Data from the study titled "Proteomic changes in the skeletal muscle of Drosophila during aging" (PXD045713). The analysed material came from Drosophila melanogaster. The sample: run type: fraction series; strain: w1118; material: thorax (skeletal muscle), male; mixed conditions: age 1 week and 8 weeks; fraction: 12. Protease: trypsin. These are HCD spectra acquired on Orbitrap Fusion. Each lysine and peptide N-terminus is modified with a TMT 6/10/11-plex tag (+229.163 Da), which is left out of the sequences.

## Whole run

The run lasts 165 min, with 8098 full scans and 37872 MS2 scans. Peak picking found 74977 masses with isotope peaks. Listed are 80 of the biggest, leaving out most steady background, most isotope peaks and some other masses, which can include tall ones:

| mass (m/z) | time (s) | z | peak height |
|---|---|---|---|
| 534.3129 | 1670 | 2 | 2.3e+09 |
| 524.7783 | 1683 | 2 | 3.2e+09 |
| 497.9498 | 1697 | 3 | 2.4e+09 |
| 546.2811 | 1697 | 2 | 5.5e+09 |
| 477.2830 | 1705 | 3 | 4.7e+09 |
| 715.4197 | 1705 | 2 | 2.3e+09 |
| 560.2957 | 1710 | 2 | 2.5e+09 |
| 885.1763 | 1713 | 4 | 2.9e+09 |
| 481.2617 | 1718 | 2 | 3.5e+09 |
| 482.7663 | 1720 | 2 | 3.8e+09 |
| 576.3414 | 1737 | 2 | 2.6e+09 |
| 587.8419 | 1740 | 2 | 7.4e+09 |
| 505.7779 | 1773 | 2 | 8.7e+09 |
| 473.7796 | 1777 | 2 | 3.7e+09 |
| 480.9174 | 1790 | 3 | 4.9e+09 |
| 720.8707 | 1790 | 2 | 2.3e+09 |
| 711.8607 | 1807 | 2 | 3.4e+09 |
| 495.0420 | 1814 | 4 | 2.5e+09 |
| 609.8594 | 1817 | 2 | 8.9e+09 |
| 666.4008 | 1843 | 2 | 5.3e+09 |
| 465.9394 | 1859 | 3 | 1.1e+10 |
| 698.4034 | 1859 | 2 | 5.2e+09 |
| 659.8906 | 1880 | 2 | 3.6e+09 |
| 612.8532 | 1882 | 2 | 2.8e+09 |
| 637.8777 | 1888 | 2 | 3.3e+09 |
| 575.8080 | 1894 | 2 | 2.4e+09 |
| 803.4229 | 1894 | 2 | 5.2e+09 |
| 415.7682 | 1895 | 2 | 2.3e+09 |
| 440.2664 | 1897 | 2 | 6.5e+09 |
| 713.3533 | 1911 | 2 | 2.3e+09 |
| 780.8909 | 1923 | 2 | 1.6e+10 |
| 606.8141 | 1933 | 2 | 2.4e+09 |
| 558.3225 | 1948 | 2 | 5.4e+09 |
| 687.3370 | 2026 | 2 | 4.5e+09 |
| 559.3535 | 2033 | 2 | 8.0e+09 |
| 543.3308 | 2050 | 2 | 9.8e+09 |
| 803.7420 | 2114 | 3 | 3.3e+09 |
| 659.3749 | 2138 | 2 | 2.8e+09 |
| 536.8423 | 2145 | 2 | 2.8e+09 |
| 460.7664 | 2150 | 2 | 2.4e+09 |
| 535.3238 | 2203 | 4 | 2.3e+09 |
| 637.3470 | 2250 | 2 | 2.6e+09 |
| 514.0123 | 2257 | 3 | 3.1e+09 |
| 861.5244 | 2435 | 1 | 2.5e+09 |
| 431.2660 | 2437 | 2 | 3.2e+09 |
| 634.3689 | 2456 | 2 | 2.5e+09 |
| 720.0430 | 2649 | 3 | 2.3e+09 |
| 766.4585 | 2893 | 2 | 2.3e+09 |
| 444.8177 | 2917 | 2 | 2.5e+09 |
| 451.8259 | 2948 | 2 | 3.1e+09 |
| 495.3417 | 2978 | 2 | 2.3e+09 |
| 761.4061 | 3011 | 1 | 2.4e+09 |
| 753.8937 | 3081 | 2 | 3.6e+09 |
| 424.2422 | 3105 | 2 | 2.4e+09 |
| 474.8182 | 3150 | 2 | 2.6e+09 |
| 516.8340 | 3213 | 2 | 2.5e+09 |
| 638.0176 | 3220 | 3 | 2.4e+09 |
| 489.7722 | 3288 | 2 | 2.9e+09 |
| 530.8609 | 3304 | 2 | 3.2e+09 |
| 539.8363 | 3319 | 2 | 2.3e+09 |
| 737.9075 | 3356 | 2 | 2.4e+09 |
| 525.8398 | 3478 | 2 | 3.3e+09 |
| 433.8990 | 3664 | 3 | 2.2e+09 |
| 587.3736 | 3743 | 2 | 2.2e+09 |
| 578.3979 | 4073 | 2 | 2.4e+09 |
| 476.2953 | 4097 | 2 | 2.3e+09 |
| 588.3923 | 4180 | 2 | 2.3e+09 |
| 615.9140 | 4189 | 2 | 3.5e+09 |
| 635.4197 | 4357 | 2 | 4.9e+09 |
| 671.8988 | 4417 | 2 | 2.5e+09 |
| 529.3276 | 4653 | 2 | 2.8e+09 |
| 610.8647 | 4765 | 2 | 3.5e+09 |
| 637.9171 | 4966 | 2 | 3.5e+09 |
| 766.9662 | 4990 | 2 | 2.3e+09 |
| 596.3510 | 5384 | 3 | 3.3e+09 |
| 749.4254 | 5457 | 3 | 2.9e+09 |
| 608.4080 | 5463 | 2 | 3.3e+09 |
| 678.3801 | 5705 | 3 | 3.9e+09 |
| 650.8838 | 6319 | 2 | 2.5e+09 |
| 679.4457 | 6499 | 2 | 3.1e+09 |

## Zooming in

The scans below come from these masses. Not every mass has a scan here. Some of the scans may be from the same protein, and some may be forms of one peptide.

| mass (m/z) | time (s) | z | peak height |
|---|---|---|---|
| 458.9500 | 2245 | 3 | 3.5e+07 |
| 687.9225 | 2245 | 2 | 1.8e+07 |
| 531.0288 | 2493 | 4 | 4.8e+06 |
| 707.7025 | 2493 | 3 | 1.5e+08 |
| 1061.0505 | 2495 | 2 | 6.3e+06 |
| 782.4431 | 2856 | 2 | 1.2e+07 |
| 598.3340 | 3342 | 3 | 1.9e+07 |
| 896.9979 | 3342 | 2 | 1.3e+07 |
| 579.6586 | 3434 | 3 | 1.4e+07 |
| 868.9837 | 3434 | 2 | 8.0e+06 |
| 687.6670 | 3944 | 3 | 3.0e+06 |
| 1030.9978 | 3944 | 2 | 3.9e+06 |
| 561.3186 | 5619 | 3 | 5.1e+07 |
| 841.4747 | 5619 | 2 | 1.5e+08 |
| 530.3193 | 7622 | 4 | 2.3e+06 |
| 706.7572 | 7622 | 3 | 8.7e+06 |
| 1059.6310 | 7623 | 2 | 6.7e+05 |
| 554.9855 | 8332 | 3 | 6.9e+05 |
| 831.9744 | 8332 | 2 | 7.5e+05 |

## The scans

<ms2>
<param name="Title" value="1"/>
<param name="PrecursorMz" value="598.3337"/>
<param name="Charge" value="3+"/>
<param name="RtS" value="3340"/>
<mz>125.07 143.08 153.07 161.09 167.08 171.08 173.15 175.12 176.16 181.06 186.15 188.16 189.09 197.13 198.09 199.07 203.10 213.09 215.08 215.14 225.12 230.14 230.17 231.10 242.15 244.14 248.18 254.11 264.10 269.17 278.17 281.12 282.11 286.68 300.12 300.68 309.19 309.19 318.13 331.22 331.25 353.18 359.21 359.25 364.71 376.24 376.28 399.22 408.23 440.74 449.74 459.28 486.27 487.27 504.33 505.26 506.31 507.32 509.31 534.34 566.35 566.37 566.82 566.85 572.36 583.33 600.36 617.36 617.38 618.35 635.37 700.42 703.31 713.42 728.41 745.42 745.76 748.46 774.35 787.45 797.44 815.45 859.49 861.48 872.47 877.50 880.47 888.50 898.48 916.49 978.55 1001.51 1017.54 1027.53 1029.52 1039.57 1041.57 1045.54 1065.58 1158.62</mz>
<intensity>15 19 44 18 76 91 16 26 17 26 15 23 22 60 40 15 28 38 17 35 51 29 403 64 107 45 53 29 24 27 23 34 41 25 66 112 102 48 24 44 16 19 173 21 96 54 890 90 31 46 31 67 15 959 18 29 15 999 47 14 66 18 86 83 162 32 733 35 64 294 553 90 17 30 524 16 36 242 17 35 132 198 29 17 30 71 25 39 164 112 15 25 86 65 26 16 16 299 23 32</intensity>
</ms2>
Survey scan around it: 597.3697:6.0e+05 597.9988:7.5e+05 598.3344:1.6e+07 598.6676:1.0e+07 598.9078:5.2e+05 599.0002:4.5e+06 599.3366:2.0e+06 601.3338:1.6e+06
What it could be:
1. EQLQSTELQMK - very high, 99%
Annotated peaks: 507.32 = y(2)+ | 487.27 = b(2)+ | 376.28 = y(1)+ | 600.36 = b(3)+ | 635.37 = y(3)+ | 728.41 = b(4)+ | 230.17 = tag ion | 1045.54 = b(7)+ | 618.35 = y(3)-NH3+ | 748.46 = y(4)+ | 815.45 = b(5)+ | 359.21 = b(1)+ | 898.48 = b(6)-H2O+ | 572.36 = a(3)+ | 797.44 = b(5)-H2O+ | 916.49 = b(6)+ | 242.15 = internal QL | 171.08 = internal ST-H2O | 700.42 = a(4)+ | 1017.54 = a(7)+ | 877.50 = y(5)+ | 459.28 = a(2)+ | 300.12 = internal STE-H2O | 1027.53 = b(7)-H2O+ | 231.10 = internal TE | 331.22 = a(1)+ | 888.50 = a(6)+ | 213.09 = internal TE-H2O | 787.45 = a(5)+ | 617.36 = y(3)-H2O+ | 583.33 = b(3)-NH3+ | 1158.62 = b(8)+ | 859.49 = y(5)-H2O+ | 203.10 = internal TE-CO | 318.13 = internal STE | 1065.58 = y(7)+ | 189.09 = internal ST | 359.25 = y(1)-NH3+ | 161.09 = internal ST-CO | 978.55 = y(6)+

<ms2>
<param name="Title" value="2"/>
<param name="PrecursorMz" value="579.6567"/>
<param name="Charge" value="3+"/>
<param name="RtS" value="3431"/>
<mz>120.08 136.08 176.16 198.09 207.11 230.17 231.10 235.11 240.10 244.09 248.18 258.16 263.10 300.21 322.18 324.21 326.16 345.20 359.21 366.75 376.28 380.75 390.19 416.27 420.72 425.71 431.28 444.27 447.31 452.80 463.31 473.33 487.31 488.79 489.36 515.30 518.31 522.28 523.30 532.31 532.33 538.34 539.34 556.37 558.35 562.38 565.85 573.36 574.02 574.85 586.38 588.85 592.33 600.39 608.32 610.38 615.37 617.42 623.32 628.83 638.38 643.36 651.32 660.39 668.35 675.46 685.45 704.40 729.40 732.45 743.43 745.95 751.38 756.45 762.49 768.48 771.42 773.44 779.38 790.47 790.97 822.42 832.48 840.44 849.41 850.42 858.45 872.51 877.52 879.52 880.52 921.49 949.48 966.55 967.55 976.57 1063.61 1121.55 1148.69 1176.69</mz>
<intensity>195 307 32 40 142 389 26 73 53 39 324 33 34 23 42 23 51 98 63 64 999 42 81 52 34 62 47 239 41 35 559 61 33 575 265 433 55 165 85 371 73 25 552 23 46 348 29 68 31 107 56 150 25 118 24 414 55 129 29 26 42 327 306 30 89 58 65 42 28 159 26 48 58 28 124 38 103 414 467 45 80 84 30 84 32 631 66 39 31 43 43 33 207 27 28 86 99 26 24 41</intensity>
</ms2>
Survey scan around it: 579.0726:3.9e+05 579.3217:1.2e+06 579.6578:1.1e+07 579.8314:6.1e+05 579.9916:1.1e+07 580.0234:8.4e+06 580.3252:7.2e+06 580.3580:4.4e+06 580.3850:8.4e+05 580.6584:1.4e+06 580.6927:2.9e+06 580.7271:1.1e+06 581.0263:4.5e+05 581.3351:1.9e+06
What it could be:
1. DVAQQSFDQIK - very high, 99%
Annotated peaks: 376.28 = y(1)+ | 515.30 = b(3)+ | 230.17 = tag ion | 643.36 = b(4)+ | 489.36 = y(2)+ | 444.27 = b(2)+ | 120.08 = Imm-F | 732.45 = y(4)+ | 617.42 = y(3)+ | 600.39 = y(3)-NH3+ | 771.42 = b(5)+ | 345.20 = b(1)+ | 840.44 = b(6)-H2O+ | 858.45 = b(6)+ | 615.37 = a(4)+ | 416.27 = a(2)+ | 880.52 = y(5)+ M+1 | 879.52 = y(5)+ | 487.31 = a(3)+ | 967.55 = y(6)+ M+1 | 966.55 = y(6)+ | 743.43 = a(5)+

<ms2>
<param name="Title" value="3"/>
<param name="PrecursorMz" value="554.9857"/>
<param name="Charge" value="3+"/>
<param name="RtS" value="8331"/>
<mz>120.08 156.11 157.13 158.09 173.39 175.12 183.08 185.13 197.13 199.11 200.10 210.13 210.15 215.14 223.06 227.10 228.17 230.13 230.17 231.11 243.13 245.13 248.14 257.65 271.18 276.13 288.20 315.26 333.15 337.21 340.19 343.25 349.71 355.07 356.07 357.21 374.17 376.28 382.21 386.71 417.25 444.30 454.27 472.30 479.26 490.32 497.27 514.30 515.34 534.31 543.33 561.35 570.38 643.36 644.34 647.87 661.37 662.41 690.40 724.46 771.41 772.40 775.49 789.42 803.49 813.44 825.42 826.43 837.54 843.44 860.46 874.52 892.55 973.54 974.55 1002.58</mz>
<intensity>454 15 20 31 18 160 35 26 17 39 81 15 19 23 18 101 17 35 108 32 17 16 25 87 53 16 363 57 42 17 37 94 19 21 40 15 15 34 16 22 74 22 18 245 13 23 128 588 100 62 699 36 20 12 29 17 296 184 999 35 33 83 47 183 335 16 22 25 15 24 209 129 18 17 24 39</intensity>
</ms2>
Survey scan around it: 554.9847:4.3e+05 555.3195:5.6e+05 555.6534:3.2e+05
What it could be:
1. IEAFLAQFPELR - very high, 99%
Annotated peaks: 690.40 = b(4)+ | 543.33 = b(3)+ | 514.30 = y(4)+ | 120.08 = Imm-F | 288.20 = y(2)+ | 803.49 = b(5)+ | 661.37 = y(5)+ | 472.30 = b(2)+ | 860.46 = y(7)+ | 662.41 = a(4)+ | 789.42 = y(6)+ | 175.12 = y(1)+ | 874.52 = b(6)+ | 497.27 = y(4)-NH3+ | 230.17 = tag ion | 227.10 = internal PE | 515.34 = a(3)+ | 343.25 = b(1)+ | 257.65 = y(4)++ | 772.40 = y(6)-NH3+ | 200.10 = internal AQ | 417.25 = y(3)+ | 315.26 = a(1)+ | 271.18 = y(2)-NH3+ | 775.49 = a(5)+ | 1002.58 = b(7)+ | 199.11 = internal PE-CO | 340.19 = internal PEL | 771.41 = y(6)-H2O+ | 158.09 = y(1)-NH3+ | 644.34 = y(5)-NH3+ | 185.13 = internal LA | 248.14 = internal QF-CO | 843.44 = y(7)-NH3+ | 215.14 = internal EL-CO | 444.30 = a(2)+ | 157.13 = internal LA-CO | 973.54 = y(8)+ | 243.13 = internal EL | 276.13 = internal QF | 245.13 = internal FP | 374.17 = internal FPE | 643.36 = y(5)-H2O+

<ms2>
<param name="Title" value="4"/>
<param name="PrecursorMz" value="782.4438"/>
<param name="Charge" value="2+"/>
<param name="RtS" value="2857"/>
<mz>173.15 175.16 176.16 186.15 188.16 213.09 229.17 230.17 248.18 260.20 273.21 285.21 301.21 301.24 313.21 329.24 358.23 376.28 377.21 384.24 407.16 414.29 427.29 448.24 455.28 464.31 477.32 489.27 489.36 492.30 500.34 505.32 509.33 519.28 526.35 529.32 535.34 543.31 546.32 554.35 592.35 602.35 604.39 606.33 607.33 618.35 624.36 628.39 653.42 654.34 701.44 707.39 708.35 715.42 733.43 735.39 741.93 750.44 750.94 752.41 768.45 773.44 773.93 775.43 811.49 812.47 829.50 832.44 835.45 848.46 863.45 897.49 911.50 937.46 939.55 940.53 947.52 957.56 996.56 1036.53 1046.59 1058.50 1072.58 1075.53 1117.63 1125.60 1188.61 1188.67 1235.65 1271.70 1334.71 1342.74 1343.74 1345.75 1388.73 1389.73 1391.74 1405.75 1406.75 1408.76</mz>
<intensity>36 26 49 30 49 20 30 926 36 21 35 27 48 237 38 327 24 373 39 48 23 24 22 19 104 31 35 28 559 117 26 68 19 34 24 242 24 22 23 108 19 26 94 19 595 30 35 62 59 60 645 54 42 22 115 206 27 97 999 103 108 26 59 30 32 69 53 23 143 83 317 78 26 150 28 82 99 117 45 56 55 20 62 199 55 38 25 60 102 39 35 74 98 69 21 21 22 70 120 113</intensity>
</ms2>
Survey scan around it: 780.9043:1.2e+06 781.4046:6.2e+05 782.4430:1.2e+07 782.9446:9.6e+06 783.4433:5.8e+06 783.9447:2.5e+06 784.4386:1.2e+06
What it could be:
1. VYDQQPDLK - very high, 99%
Annotated peaks: 230.17 = tag ion | 701.44 = y(4)+ | 607.33 = b(3)+ | 489.36 = y(2)+ | 376.28 = y(1)+ | 329.24 = b(1)+ | 863.45 = b(5)+ | 301.24 = a(1)+ | 735.39 = b(4)+ | 1075.53 = b(7)+ | 835.45 = a(5)+ | 492.30 = b(2)+ | 957.56 = y(6)+ | 1235.65 = y(8)+ | 604.39 = y(3)+ | 940.53 = y(6)-NH3+ | 812.47 = y(5)-NH3+ | 1072.58 = y(7)+ | 773.93 = precursor-NH3++ | 707.39 = a(4)+ | 829.50 = y(5)+ | 811.49 = y(5)-H2O+ | 464.31 = a(2)+ | 939.55 = y(6)-H2O+ | 773.44 = precursor-H2O++ | 1188.61 = b(8)+ | 407.16 = internal YDQ | 213.09 = internal PD | 1058.50 = b(7)-NH3+
Probably mixed in: M[Oxidation]AAVVDEVEK, 2+, precursor 782.94. Ions: 448.24 = b(2)+ | 505.32 = y(2)+ | 519.28 = b(3)+ | 618.35 = b(4)+ | 733.43 = y(4)+ | 832.44 = b(6)+ | 848.46 = y(5)+ | 947.52 = y(6)+ | 1046.59 = y(7)+ | 1117.63 = y(8)+ | 1188.67 = y(9)+

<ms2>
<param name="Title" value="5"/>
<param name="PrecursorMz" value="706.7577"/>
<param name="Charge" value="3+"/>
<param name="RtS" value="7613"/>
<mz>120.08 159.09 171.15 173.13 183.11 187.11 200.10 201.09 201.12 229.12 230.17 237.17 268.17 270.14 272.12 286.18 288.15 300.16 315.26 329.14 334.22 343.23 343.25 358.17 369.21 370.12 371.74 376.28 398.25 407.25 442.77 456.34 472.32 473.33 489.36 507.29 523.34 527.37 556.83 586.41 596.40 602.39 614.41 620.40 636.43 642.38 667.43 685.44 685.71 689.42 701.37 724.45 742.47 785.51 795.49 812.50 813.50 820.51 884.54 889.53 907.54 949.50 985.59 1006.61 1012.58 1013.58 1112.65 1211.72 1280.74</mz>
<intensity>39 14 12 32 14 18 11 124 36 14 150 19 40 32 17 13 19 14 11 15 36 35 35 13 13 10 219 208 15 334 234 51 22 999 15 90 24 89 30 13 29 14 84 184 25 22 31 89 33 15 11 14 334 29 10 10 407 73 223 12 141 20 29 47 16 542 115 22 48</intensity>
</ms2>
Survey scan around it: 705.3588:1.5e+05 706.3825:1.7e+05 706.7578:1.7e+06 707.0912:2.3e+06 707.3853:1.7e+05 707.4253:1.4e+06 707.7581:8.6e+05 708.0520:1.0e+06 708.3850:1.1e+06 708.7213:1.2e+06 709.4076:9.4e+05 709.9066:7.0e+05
What it could be:
1. LLASAGAAEVVSISFPK - very high, 99%
Annotated peaks: 473.33 = y(2)+ | 1013.58 = b(9)+ | 813.50 = b(7)+ | 742.47 = b(6)+ | 884.54 = b(8)+ | 376.28 = y(1)+ | 620.40 = y(3)+ | 230.17 = tag ion | 907.54 = y(6)+ | 201.09 = internal AE | 1112.65 = b(10)+ | 685.44 = b(5)+ | 527.37 = b(3)+ | 614.41 = b(4)+ | 820.51 = y(5)+ | 456.34 = b(2)+ | 1280.74 = b(12)-H2O+ | 1006.61 = y(7)+ | 268.17 = internal VVS-H2O | 120.08 = Imm-F | 201.12 = internal SI | 343.25 = b(1)+ | 270.14 = internal SIS-H2O | 173.13 = internal SI-CO | 667.43 = b(5)-H2O+ | 596.40 = b(4)-H2O+ | 985.59 = a(9)+ | 785.51 = a(7)+ | 1211.72 = b(11)+ | 237.17 = y(2)++ | 288.15 = internal SIS | 187.11 = internal VS | 272.12 = internal AAE | 689.42 = y(4)-H2O+ | 329.14 = internal GAAE | 229.12 = internal EV | 602.39 = y(3)-H2O+ | 724.45 = b(6)-H2O+ | 183.11 = internal SI-H2O | 300.16 = internal AEV | 586.41 = a(4)+ | 286.18 = internal VVS | 889.53 = y(6)-H2O+ | 200.10 = internal AGA | 315.26 = a(1)+ | 795.49 = b(7)-H2O+

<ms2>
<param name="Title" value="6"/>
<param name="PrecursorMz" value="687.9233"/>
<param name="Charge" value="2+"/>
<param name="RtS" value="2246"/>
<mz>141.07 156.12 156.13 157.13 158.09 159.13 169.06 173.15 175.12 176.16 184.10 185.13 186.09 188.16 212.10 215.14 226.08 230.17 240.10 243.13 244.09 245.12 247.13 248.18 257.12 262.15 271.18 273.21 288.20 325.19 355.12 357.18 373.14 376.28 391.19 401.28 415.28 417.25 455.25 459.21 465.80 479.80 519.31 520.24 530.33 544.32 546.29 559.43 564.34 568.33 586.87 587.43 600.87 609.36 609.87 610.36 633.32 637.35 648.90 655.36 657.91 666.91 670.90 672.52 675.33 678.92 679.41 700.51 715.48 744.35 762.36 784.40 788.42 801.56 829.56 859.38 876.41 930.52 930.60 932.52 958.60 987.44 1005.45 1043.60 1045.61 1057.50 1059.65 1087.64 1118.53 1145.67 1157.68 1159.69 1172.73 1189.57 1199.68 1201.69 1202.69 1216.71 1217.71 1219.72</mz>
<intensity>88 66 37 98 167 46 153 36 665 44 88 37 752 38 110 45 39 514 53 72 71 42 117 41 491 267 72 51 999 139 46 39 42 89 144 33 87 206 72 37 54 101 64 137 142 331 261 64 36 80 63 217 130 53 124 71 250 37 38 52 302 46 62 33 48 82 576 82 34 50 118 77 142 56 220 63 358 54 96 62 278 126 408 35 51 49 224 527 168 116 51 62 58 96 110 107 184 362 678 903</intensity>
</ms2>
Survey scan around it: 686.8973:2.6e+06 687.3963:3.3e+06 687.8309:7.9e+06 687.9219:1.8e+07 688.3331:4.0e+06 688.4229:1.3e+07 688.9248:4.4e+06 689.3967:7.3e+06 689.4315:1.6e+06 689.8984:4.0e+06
What it could be:
1. KLEEELR - very high, 99%
Annotated peaks: 288.20 = y(2)+ | 175.12 = y(1)+ | 679.41 = precursor-NH3++ | 1087.64 = b(5)+ | 230.17 = tag ion | 544.32 = b(5)++ | 958.60 = b(4)+ | 546.29 = y(4)+ | 1059.65 = a(5)+ | 829.56 = b(3)+ | 587.43 = b(1)+ | 417.25 = y(3)+ | 158.09 = y(1)-NH3+ | 788.42 = y(6)+ | 600.87 = b(6)++ | 479.80 = b(4)++ | 930.60 = a(4)+ | 678.92 = precursor-H2O++ | 700.51 = b(2)+ | 271.18 = y(2)-NH3+ | 559.43 = a(1)+ | 801.56 = a(3)+ | 675.33 = y(5)+ | 672.52 = a(2)+

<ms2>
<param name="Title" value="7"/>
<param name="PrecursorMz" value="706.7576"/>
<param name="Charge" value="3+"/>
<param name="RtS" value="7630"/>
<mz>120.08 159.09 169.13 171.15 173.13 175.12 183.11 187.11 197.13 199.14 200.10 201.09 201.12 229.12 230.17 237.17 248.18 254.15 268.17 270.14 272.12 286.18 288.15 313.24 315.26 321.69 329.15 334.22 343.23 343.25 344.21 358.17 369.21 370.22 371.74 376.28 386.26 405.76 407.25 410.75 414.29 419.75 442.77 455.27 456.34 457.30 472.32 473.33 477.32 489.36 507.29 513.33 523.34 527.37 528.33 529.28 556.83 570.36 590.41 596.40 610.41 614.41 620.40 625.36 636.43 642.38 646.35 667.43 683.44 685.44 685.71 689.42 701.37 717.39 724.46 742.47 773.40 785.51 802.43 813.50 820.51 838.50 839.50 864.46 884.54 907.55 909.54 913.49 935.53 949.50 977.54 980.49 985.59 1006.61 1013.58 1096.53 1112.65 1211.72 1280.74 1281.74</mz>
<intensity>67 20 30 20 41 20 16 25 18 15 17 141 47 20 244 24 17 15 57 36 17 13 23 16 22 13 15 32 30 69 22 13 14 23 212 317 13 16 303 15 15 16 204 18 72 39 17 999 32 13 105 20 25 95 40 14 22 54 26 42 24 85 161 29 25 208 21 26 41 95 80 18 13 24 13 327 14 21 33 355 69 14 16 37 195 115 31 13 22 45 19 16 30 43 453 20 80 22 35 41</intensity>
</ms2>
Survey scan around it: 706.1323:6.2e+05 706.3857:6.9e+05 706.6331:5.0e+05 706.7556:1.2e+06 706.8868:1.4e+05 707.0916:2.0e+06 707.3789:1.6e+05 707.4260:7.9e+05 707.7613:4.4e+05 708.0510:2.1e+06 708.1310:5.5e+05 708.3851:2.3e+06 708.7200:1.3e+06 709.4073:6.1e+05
The same precursor as scan 5 and at about the same time. Shared peaks include that scan's b(11)+, y(1)+, y(2)+, y(2)++, y(3)+, y(5)+, y(6)+ and y(7)+.
What it could be:
1. LLASAGAAEVVSISFPK - very high, 99%
Annotated peaks: 473.33 = y(2)+ | 1013.58 = b(9)+ | 813.50 = b(7)+ | 742.47 = b(6)+ | 376.28 = y(1)+ | 230.17 = tag ion | 884.54 = b(8)+ | 620.40 = y(3)+ | 201.09 = internal AE | 907.55 = y(6)+ | 527.37 = b(3)+ | 685.44 = b(5)+ | 614.41 = b(4)+ | 1112.65 = b(10)+ | 456.34 = b(2)+ | 343.25 = b(1)+ | 820.51 = y(5)+ | 120.08 = Imm-F | 268.17 = internal VVS-H2O | 201.12 = internal SI | 1006.61 = y(7)+ | 596.40 = b(4)-H2O+ | 1281.74 = b(12)-H2O+ M+1 | 173.13 = internal SI-CO | 270.14 = internal SIS-H2O | 1280.74 = b(12)-H2O+ | 985.59 = a(9)+ | 667.43 = b(5)-H2O+ | 187.11 = internal VS | 237.17 = y(2)++ | 288.15 = internal SIS | 315.26 = a(1)+ | 1211.72 = b(11)+ | 785.51 = a(7)+ | 229.12 = internal EV | 171.15 = internal VV-CO | 689.42 = y(4)-H2O+ | 272.12 = internal AAE | 200.10 = internal AGA | 183.11 = internal SI-H2O | 329.15 = internal GAAE | 199.14 = internal VV | 724.46 = b(6)-H2O+ | 286.18 = internal VVS

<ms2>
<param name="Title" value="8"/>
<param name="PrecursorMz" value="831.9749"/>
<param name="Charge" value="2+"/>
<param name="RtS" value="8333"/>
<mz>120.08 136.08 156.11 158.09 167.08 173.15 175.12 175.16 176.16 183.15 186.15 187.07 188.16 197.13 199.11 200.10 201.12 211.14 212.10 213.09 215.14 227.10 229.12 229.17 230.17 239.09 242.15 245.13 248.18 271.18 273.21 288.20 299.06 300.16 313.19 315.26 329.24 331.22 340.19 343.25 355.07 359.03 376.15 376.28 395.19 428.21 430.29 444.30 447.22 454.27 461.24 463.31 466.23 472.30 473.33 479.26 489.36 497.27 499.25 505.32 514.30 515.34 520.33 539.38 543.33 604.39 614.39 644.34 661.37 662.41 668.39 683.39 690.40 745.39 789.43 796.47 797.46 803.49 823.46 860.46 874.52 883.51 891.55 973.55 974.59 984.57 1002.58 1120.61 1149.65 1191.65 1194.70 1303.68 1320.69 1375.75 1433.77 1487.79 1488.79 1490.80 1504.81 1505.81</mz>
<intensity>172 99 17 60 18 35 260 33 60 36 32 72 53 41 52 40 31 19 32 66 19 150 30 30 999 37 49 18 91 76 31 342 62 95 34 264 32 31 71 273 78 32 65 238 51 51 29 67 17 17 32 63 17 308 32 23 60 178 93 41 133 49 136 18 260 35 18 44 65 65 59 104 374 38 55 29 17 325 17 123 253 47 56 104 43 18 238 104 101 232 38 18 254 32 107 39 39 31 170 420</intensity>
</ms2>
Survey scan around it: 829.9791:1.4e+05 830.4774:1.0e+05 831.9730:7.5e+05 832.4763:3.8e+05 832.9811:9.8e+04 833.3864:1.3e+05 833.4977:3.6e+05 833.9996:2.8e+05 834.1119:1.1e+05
The same neutral mass as scan 3, at another charge and at about the same time. Recurring here: that scan's b(7)+, y(1)+, y(2)+, y(4)+, y(5)+, y(6)+, y(7)+ and y(8)+.
What it could be:
1. IEAFLAQFPELR - very high, 99%
Annotated peaks: 230.17 = tag ion | 690.40 = b(4)+ | 288.20 = y(2)+ | 803.49 = b(5)+ | 472.30 = b(2)+ | 343.25 = b(1)+ | 315.26 = a(1)+ | 175.12 = y(1)+ | 543.33 = b(3)+ | 1320.69 = y(11)+ | 874.52 = b(6)+ | 1002.58 = b(7)+ | 1191.65 = y(10)+ | 497.27 = y(4)-NH3+ | 120.08 = Imm-F | 227.10 = internal PE | 514.30 = y(4)+ | 860.46 = y(7)+ | 973.55 = y(8)+ | 1120.61 = y(9)+ | 1149.65 = b(8)+ | 271.18 = y(2)-NH3+ | 340.19 = internal PEL | 444.30 = a(2)+ | 662.41 = a(4)+ | 661.37 = y(5)+ | 158.09 = y(1)-NH3+ | 789.43 = y(6)+ | 199.11 = internal PE-CO | 515.34 = a(3)+ | 644.34 = y(5)-NH3+ | 974.59 = a(7)+ | 200.10 = internal AQ | 313.19 = internal LAQ | 461.24 = internal EAFL | 1375.75 = b(10)+ | 984.57 = b(7)-H2O+ | 245.13 = internal FP | 823.46 = precursor-NH3++

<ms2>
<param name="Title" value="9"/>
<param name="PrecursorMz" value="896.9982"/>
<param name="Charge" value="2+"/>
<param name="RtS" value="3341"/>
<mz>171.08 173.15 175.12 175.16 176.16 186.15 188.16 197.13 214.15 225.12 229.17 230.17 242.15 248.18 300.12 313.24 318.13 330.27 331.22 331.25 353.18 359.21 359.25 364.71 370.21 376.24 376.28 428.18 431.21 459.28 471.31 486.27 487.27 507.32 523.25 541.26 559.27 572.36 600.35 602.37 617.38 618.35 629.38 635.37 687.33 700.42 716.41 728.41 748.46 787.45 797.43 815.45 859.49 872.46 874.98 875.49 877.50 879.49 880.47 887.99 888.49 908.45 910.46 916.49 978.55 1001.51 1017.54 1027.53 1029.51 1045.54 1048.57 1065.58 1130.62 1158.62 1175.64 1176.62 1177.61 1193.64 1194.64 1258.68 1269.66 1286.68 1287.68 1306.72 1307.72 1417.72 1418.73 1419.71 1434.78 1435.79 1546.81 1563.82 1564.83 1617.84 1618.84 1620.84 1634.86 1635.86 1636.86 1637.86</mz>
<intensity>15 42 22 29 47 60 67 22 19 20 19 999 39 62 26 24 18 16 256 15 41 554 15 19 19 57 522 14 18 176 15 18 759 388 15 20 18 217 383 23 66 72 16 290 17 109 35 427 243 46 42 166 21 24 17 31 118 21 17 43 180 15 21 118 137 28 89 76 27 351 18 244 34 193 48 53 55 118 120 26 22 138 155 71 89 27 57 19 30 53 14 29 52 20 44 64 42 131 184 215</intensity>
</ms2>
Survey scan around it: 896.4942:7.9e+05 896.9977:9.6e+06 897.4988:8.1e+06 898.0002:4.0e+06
Same neutral mass as scan 1, at another charge and at about the same time. Shared peaks include scan 1's b(8)+, y(1)+, y(2)+, y(3)+, y(4)+, y(5)+, y(6)+ and y(7)+.
What it could be:
1. EQLQSTELQMK - very high, 99%
Annotated peaks: 230.17 = tag ion | 487.27 = b(2)+ | 359.21 = b(1)+ | 376.28 = y(1)+ | 728.41 = b(4)+ | 507.32 = y(2)+ | 600.35 = b(3)+ | 1045.54 = b(7)+ | 635.37 = y(3)+ | 331.22 = a(1)+ | 1065.58 = y(7)+ | 748.46 = y(4)+ | 572.36 = a(3)+ | 1158.62 = b(8)+ | 888.49 = a(6)+ | 459.28 = a(2)+ | 815.45 = b(5)+ | 1287.68 = b(9)+ M+1 | 1286.68 = b(9)+ | 978.55 = y(6)+ | 1194.64 = y(8)+ M+1 | 916.49 = b(6)+ | 877.50 = y(5)+ | 1193.64 = y(8)+ | 700.42 = a(4)+ | 1307.72 = y(9)+ M+1 | 1017.54 = a(7)+ | 1027.53 = b(7)-H2O+ | 618.35 = y(3)-NH3+ | 1306.72 = y(9)+ | 1177.61 = y(8)-NH3+ M+1 | 1176.62 = y(8)-NH3+ | 787.45 = a(5)+ | 887.99 = precursor-H2O++ | 797.43 = b(5)-H2O+ | 242.15 = internal QL | 1130.62 = a(8)+ | 1434.78 = y(10)+ | 1417.72 = b(10)+ | 1258.68 = a(9)+ | 300.12 = internal STE-H2O | 1269.66 = b(9)-NH3+ | 859.49 = y(5)-H2O+ | 214.15 = internal QL-CO | 370.21 = internal QLQ | 431.21 = internal STEL | 318.13 = internal STE | 359.25 = y(1)-NH3+

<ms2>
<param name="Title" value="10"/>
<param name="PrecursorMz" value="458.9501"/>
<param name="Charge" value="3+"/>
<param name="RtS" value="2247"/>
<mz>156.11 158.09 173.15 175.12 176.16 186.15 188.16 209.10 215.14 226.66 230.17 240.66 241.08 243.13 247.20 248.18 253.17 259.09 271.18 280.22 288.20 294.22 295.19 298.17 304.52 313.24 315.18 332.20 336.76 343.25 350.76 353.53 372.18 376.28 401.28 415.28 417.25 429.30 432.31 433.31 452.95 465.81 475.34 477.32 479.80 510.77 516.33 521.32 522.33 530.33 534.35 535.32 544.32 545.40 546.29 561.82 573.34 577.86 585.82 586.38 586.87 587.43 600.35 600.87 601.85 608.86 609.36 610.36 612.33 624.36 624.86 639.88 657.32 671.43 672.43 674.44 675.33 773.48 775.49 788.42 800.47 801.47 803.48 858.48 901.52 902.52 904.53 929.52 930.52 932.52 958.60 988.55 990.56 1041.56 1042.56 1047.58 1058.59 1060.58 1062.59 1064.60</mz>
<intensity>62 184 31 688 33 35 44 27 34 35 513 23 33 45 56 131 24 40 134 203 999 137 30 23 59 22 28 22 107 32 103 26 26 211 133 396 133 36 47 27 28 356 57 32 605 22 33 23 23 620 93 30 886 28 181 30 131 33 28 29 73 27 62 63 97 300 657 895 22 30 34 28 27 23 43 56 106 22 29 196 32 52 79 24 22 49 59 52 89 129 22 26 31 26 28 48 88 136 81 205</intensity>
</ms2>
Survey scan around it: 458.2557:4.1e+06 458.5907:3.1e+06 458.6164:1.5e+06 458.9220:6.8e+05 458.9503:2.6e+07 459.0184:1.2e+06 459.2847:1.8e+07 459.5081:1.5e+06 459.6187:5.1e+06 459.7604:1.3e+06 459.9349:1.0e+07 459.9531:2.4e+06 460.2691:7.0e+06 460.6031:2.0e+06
Same neutral mass as scan 6, at another charge and at about the same time. Recurring here: scan 6's b(5)++, b(6)++, y(1)+, y(2)+, y(3)+, y(4)+, y(5)+ and y(6)+.
What it could be:
1. KLEEELR - very high, 99%
Annotated peaks: 288.20 = y(2)+ | 544.32 = b(5)++ | 175.12 = y(1)+ | 479.80 = b(4)++ | 230.17 = tag ion | 415.28 = b(3)++ | 788.42 = y(6)+ | 158.09 = y(1)-NH3+ | 546.29 = y(4)+ | 294.22 = b(1)++ | 271.18 = y(2)-NH3+ | 417.25 = y(3)+ | 675.33 = y(5)+ | 350.76 = b(2)++ | 600.87 = b(6)++ | 243.13 = internal LE | 259.09 = internal EE | 215.14 = internal LE-CO | 241.08 = internal EE-H2O | 535.32 = b(5)-H2O++ | 452.95 = precursor-H2O+++ | 657.32 = y(5)-H2O+ | 587.43 = b(1)+ | 372.18 = internal LEE | 958.60 = b(4)+

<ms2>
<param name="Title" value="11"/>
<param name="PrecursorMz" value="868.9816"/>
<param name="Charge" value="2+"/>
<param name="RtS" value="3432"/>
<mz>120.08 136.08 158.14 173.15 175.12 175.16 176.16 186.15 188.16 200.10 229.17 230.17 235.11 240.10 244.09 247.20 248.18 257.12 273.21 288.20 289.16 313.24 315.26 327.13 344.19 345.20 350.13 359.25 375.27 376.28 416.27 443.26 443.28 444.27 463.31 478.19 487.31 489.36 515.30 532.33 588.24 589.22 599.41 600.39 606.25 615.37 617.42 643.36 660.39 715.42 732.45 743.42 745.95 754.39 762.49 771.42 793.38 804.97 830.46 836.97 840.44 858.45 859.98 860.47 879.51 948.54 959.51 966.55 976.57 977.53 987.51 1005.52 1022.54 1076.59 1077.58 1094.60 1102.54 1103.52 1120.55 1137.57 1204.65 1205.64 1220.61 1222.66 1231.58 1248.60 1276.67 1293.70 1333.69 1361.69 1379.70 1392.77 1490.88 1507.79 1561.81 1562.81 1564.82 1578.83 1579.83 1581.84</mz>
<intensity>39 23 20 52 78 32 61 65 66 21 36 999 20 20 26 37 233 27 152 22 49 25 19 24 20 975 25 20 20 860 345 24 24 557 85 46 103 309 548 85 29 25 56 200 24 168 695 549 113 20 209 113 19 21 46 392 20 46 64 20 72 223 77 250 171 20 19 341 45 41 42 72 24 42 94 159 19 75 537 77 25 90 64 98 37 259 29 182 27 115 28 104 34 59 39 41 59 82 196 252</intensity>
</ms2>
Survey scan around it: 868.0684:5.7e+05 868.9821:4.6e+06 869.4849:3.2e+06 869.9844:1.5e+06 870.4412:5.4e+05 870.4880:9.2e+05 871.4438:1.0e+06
Same neutral mass as scan 2, in a different charge state and at about the same time. The peaks in common include scan 2's b(5)+, b(6)+, y(1)+, y(2)+, y(3)+, y(4)+, y(5)+ and y(6)+.
What it could be:
1. DVAQQSFDQIK - very high, 99%
Annotated peaks: 230.17 = tag ion | 345.20 = b(1)+ | 376.28 = y(1)+ | 617.42 = y(3)+ | 444.27 = b(2)+ | 643.36 = b(4)+ | 515.30 = b(3)+ | 1120.55 = b(8)+ | 771.42 = b(5)+ | 416.27 = a(2)+ | 966.55 = y(6)+ | 489.36 = y(2)+ | 1248.60 = b(9)+ | 860.47 = precursor-NH3++ | 858.45 = b(6)+ | 732.45 = y(4)+ | 600.39 = y(3)-NH3+ | 1293.70 = y(9)+ | 879.51 = y(5)+ | 615.37 = a(4)+ | 1094.60 = y(7)+ | 1361.69 = b(10)+ | 743.42 = a(5)+ | 1392.77 = y(10)+ | 487.31 = a(3)+ | 1222.66 = y(8)+ | 1077.58 = y(7)-NH3+ | 1205.64 = y(8)-NH3+ | 859.98 = precursor-H2O++ | 1103.52 = b(8)-NH3+ | 840.44 = b(6)-H2O+ | 1005.52 = b(7)+ | 1220.61 = a(9)+ | 830.46 = a(6)+ | 599.41 = y(3)-H2O+ | 478.19 = internal QSFD | 987.51 = b(7)-H2O+ | 1076.59 = y(7)-H2O+ | 977.53 = a(7)+ | 120.08 = Imm-F | 1231.58 = b(9)-NH3+ | 1276.67 = y(9)-NH3+ | 257.12 = internal QQ | 1333.69 = a(10)+ | 244.09 = internal DQ | 350.13 = internal SFD | 1204.65 = y(8)-H2O+ | 200.10 = internal AQ | 754.39 = b(5)-NH3+ | 359.25 = y(1)-NH3+ | 235.11 = internal SF | 948.54 = y(6)-H2O+ | 715.42 = y(4)-NH3+ | 1102.54 = b(8)-H2O+

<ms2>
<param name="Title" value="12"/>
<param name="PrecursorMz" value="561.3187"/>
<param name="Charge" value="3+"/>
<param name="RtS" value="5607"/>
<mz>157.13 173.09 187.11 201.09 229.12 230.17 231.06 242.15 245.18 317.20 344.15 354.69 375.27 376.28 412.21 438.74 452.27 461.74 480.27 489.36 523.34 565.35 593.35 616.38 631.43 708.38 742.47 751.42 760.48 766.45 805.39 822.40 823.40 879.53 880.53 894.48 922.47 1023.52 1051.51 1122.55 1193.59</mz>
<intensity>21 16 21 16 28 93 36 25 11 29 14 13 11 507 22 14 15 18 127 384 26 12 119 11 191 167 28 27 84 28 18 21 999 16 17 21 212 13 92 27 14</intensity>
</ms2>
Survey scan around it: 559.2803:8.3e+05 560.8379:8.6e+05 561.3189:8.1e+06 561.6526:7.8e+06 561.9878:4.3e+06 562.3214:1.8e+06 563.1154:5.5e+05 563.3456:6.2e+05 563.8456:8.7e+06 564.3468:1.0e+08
What it could be:
1. SYLDDVEAAIK - very high, 99%
Annotated peaks: 823.40 = b(5)+ | 376.28 = y(1)+ | 489.36 = y(2)+ | 922.47 = b(6)+ | 631.43 = y(4)+ | 708.38 = b(4)+ | 480.27 = b(2)+ | 593.35 = b(3)+ | 230.17 = tag ion | 1051.51 = b(7)+ | 760.48 = y(5)+ | 231.06 = internal DD | 317.20 = b(1)+ | 229.12 = internal LD | 742.47 = y(5)-H2O+ | 1122.55 = b(8)+ | 894.48 = a(6)+ | 805.39 = b(5)-H2O+ | 173.09 = internal EA-CO | 201.09 = internal EA | 452.27 = a(2)+ | 344.15 = internal LDD | 1193.59 = b(9)+ | 1023.52 = a(7)+ | 565.35 = a(3)+ | 245.18 = y(2)++

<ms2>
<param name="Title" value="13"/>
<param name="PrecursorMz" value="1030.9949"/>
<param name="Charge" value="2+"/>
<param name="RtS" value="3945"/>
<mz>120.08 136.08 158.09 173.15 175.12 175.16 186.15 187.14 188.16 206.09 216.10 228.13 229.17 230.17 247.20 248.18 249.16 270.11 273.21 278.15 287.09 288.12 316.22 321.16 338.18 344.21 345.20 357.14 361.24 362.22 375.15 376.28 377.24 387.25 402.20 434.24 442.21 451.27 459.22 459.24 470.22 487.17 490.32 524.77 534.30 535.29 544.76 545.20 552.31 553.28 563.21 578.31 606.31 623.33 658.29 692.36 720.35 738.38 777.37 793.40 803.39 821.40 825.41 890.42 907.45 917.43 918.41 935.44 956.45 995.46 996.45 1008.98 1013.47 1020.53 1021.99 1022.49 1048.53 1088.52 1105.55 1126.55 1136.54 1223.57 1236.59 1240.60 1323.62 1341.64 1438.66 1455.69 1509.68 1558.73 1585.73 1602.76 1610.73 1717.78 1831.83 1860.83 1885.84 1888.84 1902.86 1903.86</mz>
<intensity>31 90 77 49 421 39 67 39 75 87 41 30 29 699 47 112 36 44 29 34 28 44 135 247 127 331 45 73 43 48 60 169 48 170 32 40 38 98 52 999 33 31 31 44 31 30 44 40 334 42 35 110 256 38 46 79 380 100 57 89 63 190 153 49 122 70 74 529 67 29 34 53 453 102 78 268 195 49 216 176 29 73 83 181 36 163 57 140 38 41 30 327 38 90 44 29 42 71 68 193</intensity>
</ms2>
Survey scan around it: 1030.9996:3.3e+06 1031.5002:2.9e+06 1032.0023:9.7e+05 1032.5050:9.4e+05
What it could be:
1. NDFNTNIGMSGETIYR - very high, 99%
Annotated peaks: 459.24 = b(2)+ | 230.17 = tag ion | 935.44 = b(6)+ | 1013.47 = y(9)+ | 175.12 = y(1)+ | 720.35 = b(4)+ | 552.31 = y(4)+ | 344.21 = b(1)+ | 1602.76 = y(14)+ | 1022.49 = precursor-NH3++ | 606.31 = b(3)+ | 321.16 = y(2)-NH3+ | 1105.55 = b(8)+ | 1048.53 = b(7)+ | 821.40 = b(5)+ | 1240.60 = y(11)+ | 1126.55 = y(10)+ | 1341.64 = y(12)+ | 825.41 = y(7)+ | 1455.69 = y(13)+ | 316.22 = a(1)+ | 338.18 = y(2)+ | 907.45 = a(6)+ | 578.31 = a(3)+ | 1020.53 = a(7)+ | 738.38 = y(6)+ | 451.27 = y(3)+ | 136.08 = Imm-Y | 1717.78 = y(15)+ | 793.40 = a(5)+ | 1236.59 = b(9)+ | 692.36 = a(4)+ | 1021.99 = precursor-H2O++ | 158.09 = y(1)-NH3+ | 918.41 = b(6)-NH3+ | 1223.57 = y(11)-NH3+ | 917.43 = b(6)-H2O+ | 956.45 = y(8)+ | 803.39 = b(5)-H2O+ | 375.15 = internal SGET | 1438.66 = y(13)-NH3+ | 1088.52 = b(8)-NH3+ | 270.11 = internal GET-H2O | 288.12 = internal GET | 216.10 = internal NT | 434.24 = y(3)-NH3+ | 442.21 = b(2)-NH3+ | 1610.73 = b(13)+ | 1509.68 = b(12)+ | 1323.62 = b(10)+ | 996.45 = y(9)-NH3+ | 534.30 = y(4)-H2O+ | 120.08 = Imm-F | 535.29 = y(4)-NH3+ | 1585.73 = y(14)-NH3+ | 228.13 = internal NI | 995.46 = y(9)-H2O+

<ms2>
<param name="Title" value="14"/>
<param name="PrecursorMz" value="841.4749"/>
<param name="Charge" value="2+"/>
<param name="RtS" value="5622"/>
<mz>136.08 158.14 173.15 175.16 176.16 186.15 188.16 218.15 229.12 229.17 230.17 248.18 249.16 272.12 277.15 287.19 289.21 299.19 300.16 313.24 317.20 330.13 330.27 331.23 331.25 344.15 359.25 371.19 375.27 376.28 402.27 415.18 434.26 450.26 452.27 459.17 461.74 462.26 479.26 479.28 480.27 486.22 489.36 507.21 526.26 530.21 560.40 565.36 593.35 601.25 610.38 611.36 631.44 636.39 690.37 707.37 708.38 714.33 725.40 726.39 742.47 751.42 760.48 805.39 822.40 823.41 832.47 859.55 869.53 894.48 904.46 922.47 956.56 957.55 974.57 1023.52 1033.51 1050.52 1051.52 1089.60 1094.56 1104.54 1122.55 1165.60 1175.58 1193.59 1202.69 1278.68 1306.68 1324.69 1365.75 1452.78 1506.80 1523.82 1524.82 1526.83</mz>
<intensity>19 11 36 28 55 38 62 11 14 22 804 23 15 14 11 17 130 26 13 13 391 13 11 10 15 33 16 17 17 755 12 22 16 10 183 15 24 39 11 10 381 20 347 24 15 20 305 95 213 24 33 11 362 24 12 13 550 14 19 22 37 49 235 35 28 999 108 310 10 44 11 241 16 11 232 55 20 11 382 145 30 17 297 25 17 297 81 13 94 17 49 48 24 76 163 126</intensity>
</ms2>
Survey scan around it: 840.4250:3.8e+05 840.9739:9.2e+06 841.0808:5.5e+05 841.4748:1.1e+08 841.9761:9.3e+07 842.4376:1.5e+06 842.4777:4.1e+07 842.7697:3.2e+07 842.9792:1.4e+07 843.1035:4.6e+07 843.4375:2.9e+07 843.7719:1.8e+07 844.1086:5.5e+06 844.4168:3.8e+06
The same neutral mass as scan 12, in a different charge state and at about the same time. The peaks in common include scan 12's b(6)+, b(7)+, b(8)+, b(9)+, y(1)+, y(2)+, y(4)+ and y(5)+.
What it could be:
1. SYLDDVEAAIK - very high, 99%
Annotated peaks: 823.41 = b(5)+ | 230.17 = tag ion | 376.28 = y(1)+ | 708.38 = b(4)+ | 317.20 = b(1)+ | 1051.52 = b(7)+ | 480.27 = b(2)+ | 631.44 = y(4)+ | 489.36 = y(2)+ | 859.55 = y(6)+ | 560.40 = y(3)+ | 1122.55 = b(8)+ | 1193.59 = b(9)+ | 922.47 = b(6)+ | 760.48 = y(5)+ | 974.57 = y(7)+ | 593.35 = b(3)+ | 452.27 = a(2)+ | 1089.60 = y(8)+ | 289.21 = a(1)+ | 832.47 = precursor-H2O++ | 565.36 = a(3)+ | 1306.68 = b(10)+ | 1202.69 = y(9)+ | 1023.52 = a(7)+ | 1365.75 = y(10)+ | 894.48 = a(6)+ | 462.26 = b(2)-H2O+ | 742.47 = y(5)-H2O+ | 805.39 = b(5)-H2O+ | 344.15 = internal LDD | 1094.56 = a(8)+ | 1165.60 = a(9)+ | 507.21 = internal YLDD | 415.18 = internal DVEA | 1033.51 = b(7)-H2O+ | 136.08 = Imm-Y | 371.19 = internal VEAA | 1104.54 = b(8)-H2O+ | 1175.58 = b(9)-H2O+ | 359.25 = y(1)-NH3+ | 956.56 = y(7)-H2O+ | 249.16 = internal YL-CO | 459.17 = internal DDVE | 272.12 = internal EAA | 229.12 = internal LD | 330.13 = internal DDV | 1278.68 = a(10)+ | 300.16 = internal VEA | 690.37 = b(4)-H2O+ | 277.15 = internal YL | 957.55 = y(7)-NH3+ | 904.46 = b(6)-H2O+ | 479.28 = y(7)-NH3++

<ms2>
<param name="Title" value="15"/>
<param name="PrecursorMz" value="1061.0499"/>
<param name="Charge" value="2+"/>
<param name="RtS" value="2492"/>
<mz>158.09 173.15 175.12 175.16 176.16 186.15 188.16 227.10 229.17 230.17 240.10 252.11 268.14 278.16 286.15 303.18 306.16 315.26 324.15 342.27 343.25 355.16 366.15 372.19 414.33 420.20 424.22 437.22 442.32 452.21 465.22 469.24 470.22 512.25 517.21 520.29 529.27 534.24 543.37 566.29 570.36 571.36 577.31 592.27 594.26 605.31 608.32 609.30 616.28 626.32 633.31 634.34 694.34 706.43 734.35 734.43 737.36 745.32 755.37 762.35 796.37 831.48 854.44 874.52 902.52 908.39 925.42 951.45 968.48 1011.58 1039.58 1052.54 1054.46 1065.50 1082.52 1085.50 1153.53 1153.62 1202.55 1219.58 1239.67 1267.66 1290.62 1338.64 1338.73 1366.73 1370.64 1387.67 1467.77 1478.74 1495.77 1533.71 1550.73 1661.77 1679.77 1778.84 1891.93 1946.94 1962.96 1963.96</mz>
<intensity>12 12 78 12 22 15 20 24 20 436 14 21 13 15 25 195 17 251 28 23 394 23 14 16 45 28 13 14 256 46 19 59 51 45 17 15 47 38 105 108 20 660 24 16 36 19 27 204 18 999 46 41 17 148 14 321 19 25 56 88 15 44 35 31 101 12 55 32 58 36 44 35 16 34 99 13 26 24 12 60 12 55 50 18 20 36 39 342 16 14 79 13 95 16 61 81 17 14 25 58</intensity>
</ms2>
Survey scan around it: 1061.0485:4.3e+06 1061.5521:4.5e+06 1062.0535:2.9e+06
What it could be:
1. IVEYPAHNNVEPPEQR - very high, 99%
Annotated peaks: 626.32 = y(5)+ | 571.36 = b(3)+ | 230.17 = tag ion | 343.25 = b(1)+ | 1387.67 = y(12)+ | 734.43 = b(4)+ | 442.32 = b(2)+ | 315.26 = a(1)+ | 609.30 = y(5)-NH3+ | 303.18 = y(2)+ | 706.43 = a(4)+ | 543.37 = a(3)+ | 902.52 = b(6)+ | 1082.52 = y(9)+ | 1550.73 = y(13)+ | 1778.84 = y(15)+ | 1495.77 = b(11)+ | 175.12 = y(1)+ | 1679.77 = y(14)+ | 1219.58 = y(10)+ | 968.48 = y(8)+ | 755.37 = y(6)+ | 1267.66 = b(9)+ | 1290.62 = y(11)+ | 529.27 = y(4)+ | 452.21 = internal PPEQ | 633.31 = internal PAHNNV | 414.33 = a(2)+ | 512.25 = y(4)-NH3+ | 831.48 = b(5)+ | 1039.58 = b(7)+ | 634.34 = b(9)++ | 1370.64 = y(12)-NH3+ | 534.24 = internal PAHNN | 1366.73 = b(10)+ | 1011.58 = a(7)+ | 1052.54 = precursor-NH3++ | 854.44 = y(7)+ | 1065.50 = y(9)-NH3+ | 951.45 = y(8)-NH3+ | 874.52 = a(6)+ | 420.20 = internal PAHN | 324.15 = internal EPP | 608.32 = y(5)-H2O+ | 286.15 = y(2)-NH3+ | 1153.62 = b(8)+ | 577.31 = b(8)++ | 227.10 = internal EP | 355.16 = internal PEQ | 252.11 = internal HN | 1338.73 = a(10)+ | 465.22 = internal HNNV | 737.36 = y(6)-H2O+ | 694.34 = y(12)++ | 306.16 = internal PAH | 1467.77 = a(11)+ | 1661.77 = y(14)-H2O+ | 1478.74 = b(11)-NH3+ | 366.15 = internal HNN | 1533.71 = y(13)-NH3+ | 158.09 = y(1)-NH3+ | 1239.67 = a(9)+ | 1202.55 = y(10)-NH3+

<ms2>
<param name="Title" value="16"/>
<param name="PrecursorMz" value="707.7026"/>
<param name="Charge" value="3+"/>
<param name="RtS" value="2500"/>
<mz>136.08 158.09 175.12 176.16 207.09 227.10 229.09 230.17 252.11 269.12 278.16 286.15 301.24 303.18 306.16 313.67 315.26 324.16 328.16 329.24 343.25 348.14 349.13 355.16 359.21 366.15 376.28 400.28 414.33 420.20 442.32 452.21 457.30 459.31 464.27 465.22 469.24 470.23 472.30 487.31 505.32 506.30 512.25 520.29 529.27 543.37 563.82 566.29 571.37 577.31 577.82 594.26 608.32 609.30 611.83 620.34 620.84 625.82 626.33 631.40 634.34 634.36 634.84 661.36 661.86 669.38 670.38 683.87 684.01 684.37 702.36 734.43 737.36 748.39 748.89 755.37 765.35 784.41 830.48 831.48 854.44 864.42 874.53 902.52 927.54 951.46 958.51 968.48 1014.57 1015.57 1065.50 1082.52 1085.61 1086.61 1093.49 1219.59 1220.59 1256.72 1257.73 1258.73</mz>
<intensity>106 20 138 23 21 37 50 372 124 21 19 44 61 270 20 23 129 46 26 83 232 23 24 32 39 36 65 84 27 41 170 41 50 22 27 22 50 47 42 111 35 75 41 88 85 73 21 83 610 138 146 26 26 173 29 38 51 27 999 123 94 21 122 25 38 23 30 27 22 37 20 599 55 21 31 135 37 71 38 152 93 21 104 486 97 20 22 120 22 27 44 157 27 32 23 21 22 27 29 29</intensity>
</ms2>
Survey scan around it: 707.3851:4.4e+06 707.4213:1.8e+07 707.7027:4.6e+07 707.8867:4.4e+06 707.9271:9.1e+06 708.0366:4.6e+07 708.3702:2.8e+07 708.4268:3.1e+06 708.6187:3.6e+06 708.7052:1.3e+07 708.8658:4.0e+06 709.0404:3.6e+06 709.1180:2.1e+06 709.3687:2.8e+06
Same neutral mass as scan 15, in a different charge state and at about the same time. The peaks in common include that scan's y(2)+, y(4)+, y(5)+, y(6)+, y(7)+, y(8)+, y(9)+ and y(10)+.
What it could be:
1. IVEYPAHNNVEPPEQR - very high, 99%
Annotated peaks: 626.33 = y(5)+ | 571.37 = b(3)+ | 734.43 = b(4)+ | 902.52 = b(6)+ | 230.17 = tag ion | 303.18 = y(2)+ | 343.25 = b(1)+ | 609.30 = y(5)-NH3+ | 442.32 = b(2)+ | 1082.52 = y(9)+ | 831.48 = b(5)+ | 577.82 = b(8)++ M+1 | 577.31 = b(8)++ | 175.12 = y(1)+ | 755.37 = y(6)+ | 315.26 = a(1)+ | 252.11 = internal HN | 634.84 = b(9)++ M+1 | 968.48 = y(8)+ | 136.08 = Imm-Y | 874.53 = a(6)+ | 634.34 = b(9)++ | 854.44 = y(7)+ | 520.29 = b(7)++ | 529.27 = y(4)+ | 543.37 = a(3)+ | 737.36 = y(6)-H2O+ | 229.09 = internal NN | 324.16 = internal EPP | 1065.50 = y(9)-NH3+ | 286.15 = y(2)-NH3+ | 512.25 = y(4)-NH3+ | 420.20 = internal PAHN | 452.21 = internal PPEQ | 227.10 = internal EP | 684.37 = b(10)++ M+1 | 366.15 = internal HNN | 355.16 = internal PEQ | 748.89 = b(11)++ M+1 | 625.82 = b(9)-NH3++ | 683.87 = b(10)++ | 414.33 = a(2)+ | 328.16 = internal NNV | 608.32 = y(5)-H2O+ | 313.67 = y(5)++ | 1220.59 = y(10)+ M+1 | 465.22 = internal HNNV | 748.39 = b(11)++ | 1219.59 = y(10)+ | 306.16 = internal PAH | 158.09 = y(1)-NH3+ | 951.46 = y(8)-NH3+

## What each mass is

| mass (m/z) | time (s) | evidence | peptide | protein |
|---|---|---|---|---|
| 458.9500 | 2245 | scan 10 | KLEEELR | Uncharacterized protein, isoform D (M9PCE3) |
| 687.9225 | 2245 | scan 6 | KLEEELR | Uncharacterized protein, isoform D (M9PCE3) |
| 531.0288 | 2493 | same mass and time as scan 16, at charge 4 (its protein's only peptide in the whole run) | IVEYPAHNNVEPPEQR | RH02475p (Q9W2L6) (rests on one peptide) |
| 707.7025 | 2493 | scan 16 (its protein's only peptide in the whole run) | IVEYPAHNNVEPPEQR | RH02475p (Q9W2L6) (rests on one peptide) |
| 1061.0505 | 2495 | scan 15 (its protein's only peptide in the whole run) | IVEYPAHNNVEPPEQR | RH02475p (Q9W2L6) (rests on one peptide) |
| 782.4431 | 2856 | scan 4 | VYDQQPDLK | Nup205 |
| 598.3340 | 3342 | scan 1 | EQLQSTELQMK | Uncharacterized protein, isoform D (M9PCE3) |
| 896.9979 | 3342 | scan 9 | EQLQSTELQMK | Uncharacterized protein, isoform D (M9PCE3) |
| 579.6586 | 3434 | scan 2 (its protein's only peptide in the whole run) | DVAQQSFDQIK | FASN3 (rests on one peptide) |
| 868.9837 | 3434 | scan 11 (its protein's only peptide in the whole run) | DVAQQSFDQIK | FASN3 (rests on one peptide) |
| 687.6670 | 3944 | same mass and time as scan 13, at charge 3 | NDFNTNIGMSGETIYR | Nup205 |
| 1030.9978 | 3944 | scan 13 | NDFNTNIGMSGETIYR | Nup205 |
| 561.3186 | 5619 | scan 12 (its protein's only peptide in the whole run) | SYLDDVEAAIK | sgll (rests on one peptide) |
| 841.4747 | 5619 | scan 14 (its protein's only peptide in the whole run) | SYLDDVEAAIK | sgll (rests on one peptide) |
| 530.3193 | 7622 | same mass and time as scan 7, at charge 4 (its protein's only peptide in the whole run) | LLASAGAAEVVSISFPK | Pld3 (rests on one peptide) |
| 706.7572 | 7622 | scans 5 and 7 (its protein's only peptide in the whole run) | LLASAGAAEVVSISFPK | Pld3 (rests on one peptide) |
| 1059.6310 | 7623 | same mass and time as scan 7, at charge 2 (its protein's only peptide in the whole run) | LLASAGAAEVVSISFPK | Pld3 (rests on one peptide) |
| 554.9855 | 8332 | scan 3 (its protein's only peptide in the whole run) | IEAFLAQFPELR | ATP-dependent RNA helicase (Q9VX34) (rests on one peptide) |
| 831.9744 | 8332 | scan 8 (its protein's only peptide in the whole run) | IEAFLAQFPELR | ATP-dependent RNA helicase (Q9VX34) (rests on one peptide) |

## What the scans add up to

- Scans 1, 6, 9 and 10: 2 peptides of Uncharacterized protein, isoform D (Dmel\CG18304, M9PCE3). These scans cover residues 537-543 and 1305-1315 of its 1901 residues.
- Scans 4 and 13: 2 peptides of Nuclear pore complex protein Nup205 (Nup205, Q8IQV9). These scans cover residues 575-590 and 1698-1706 of its 2090 residues.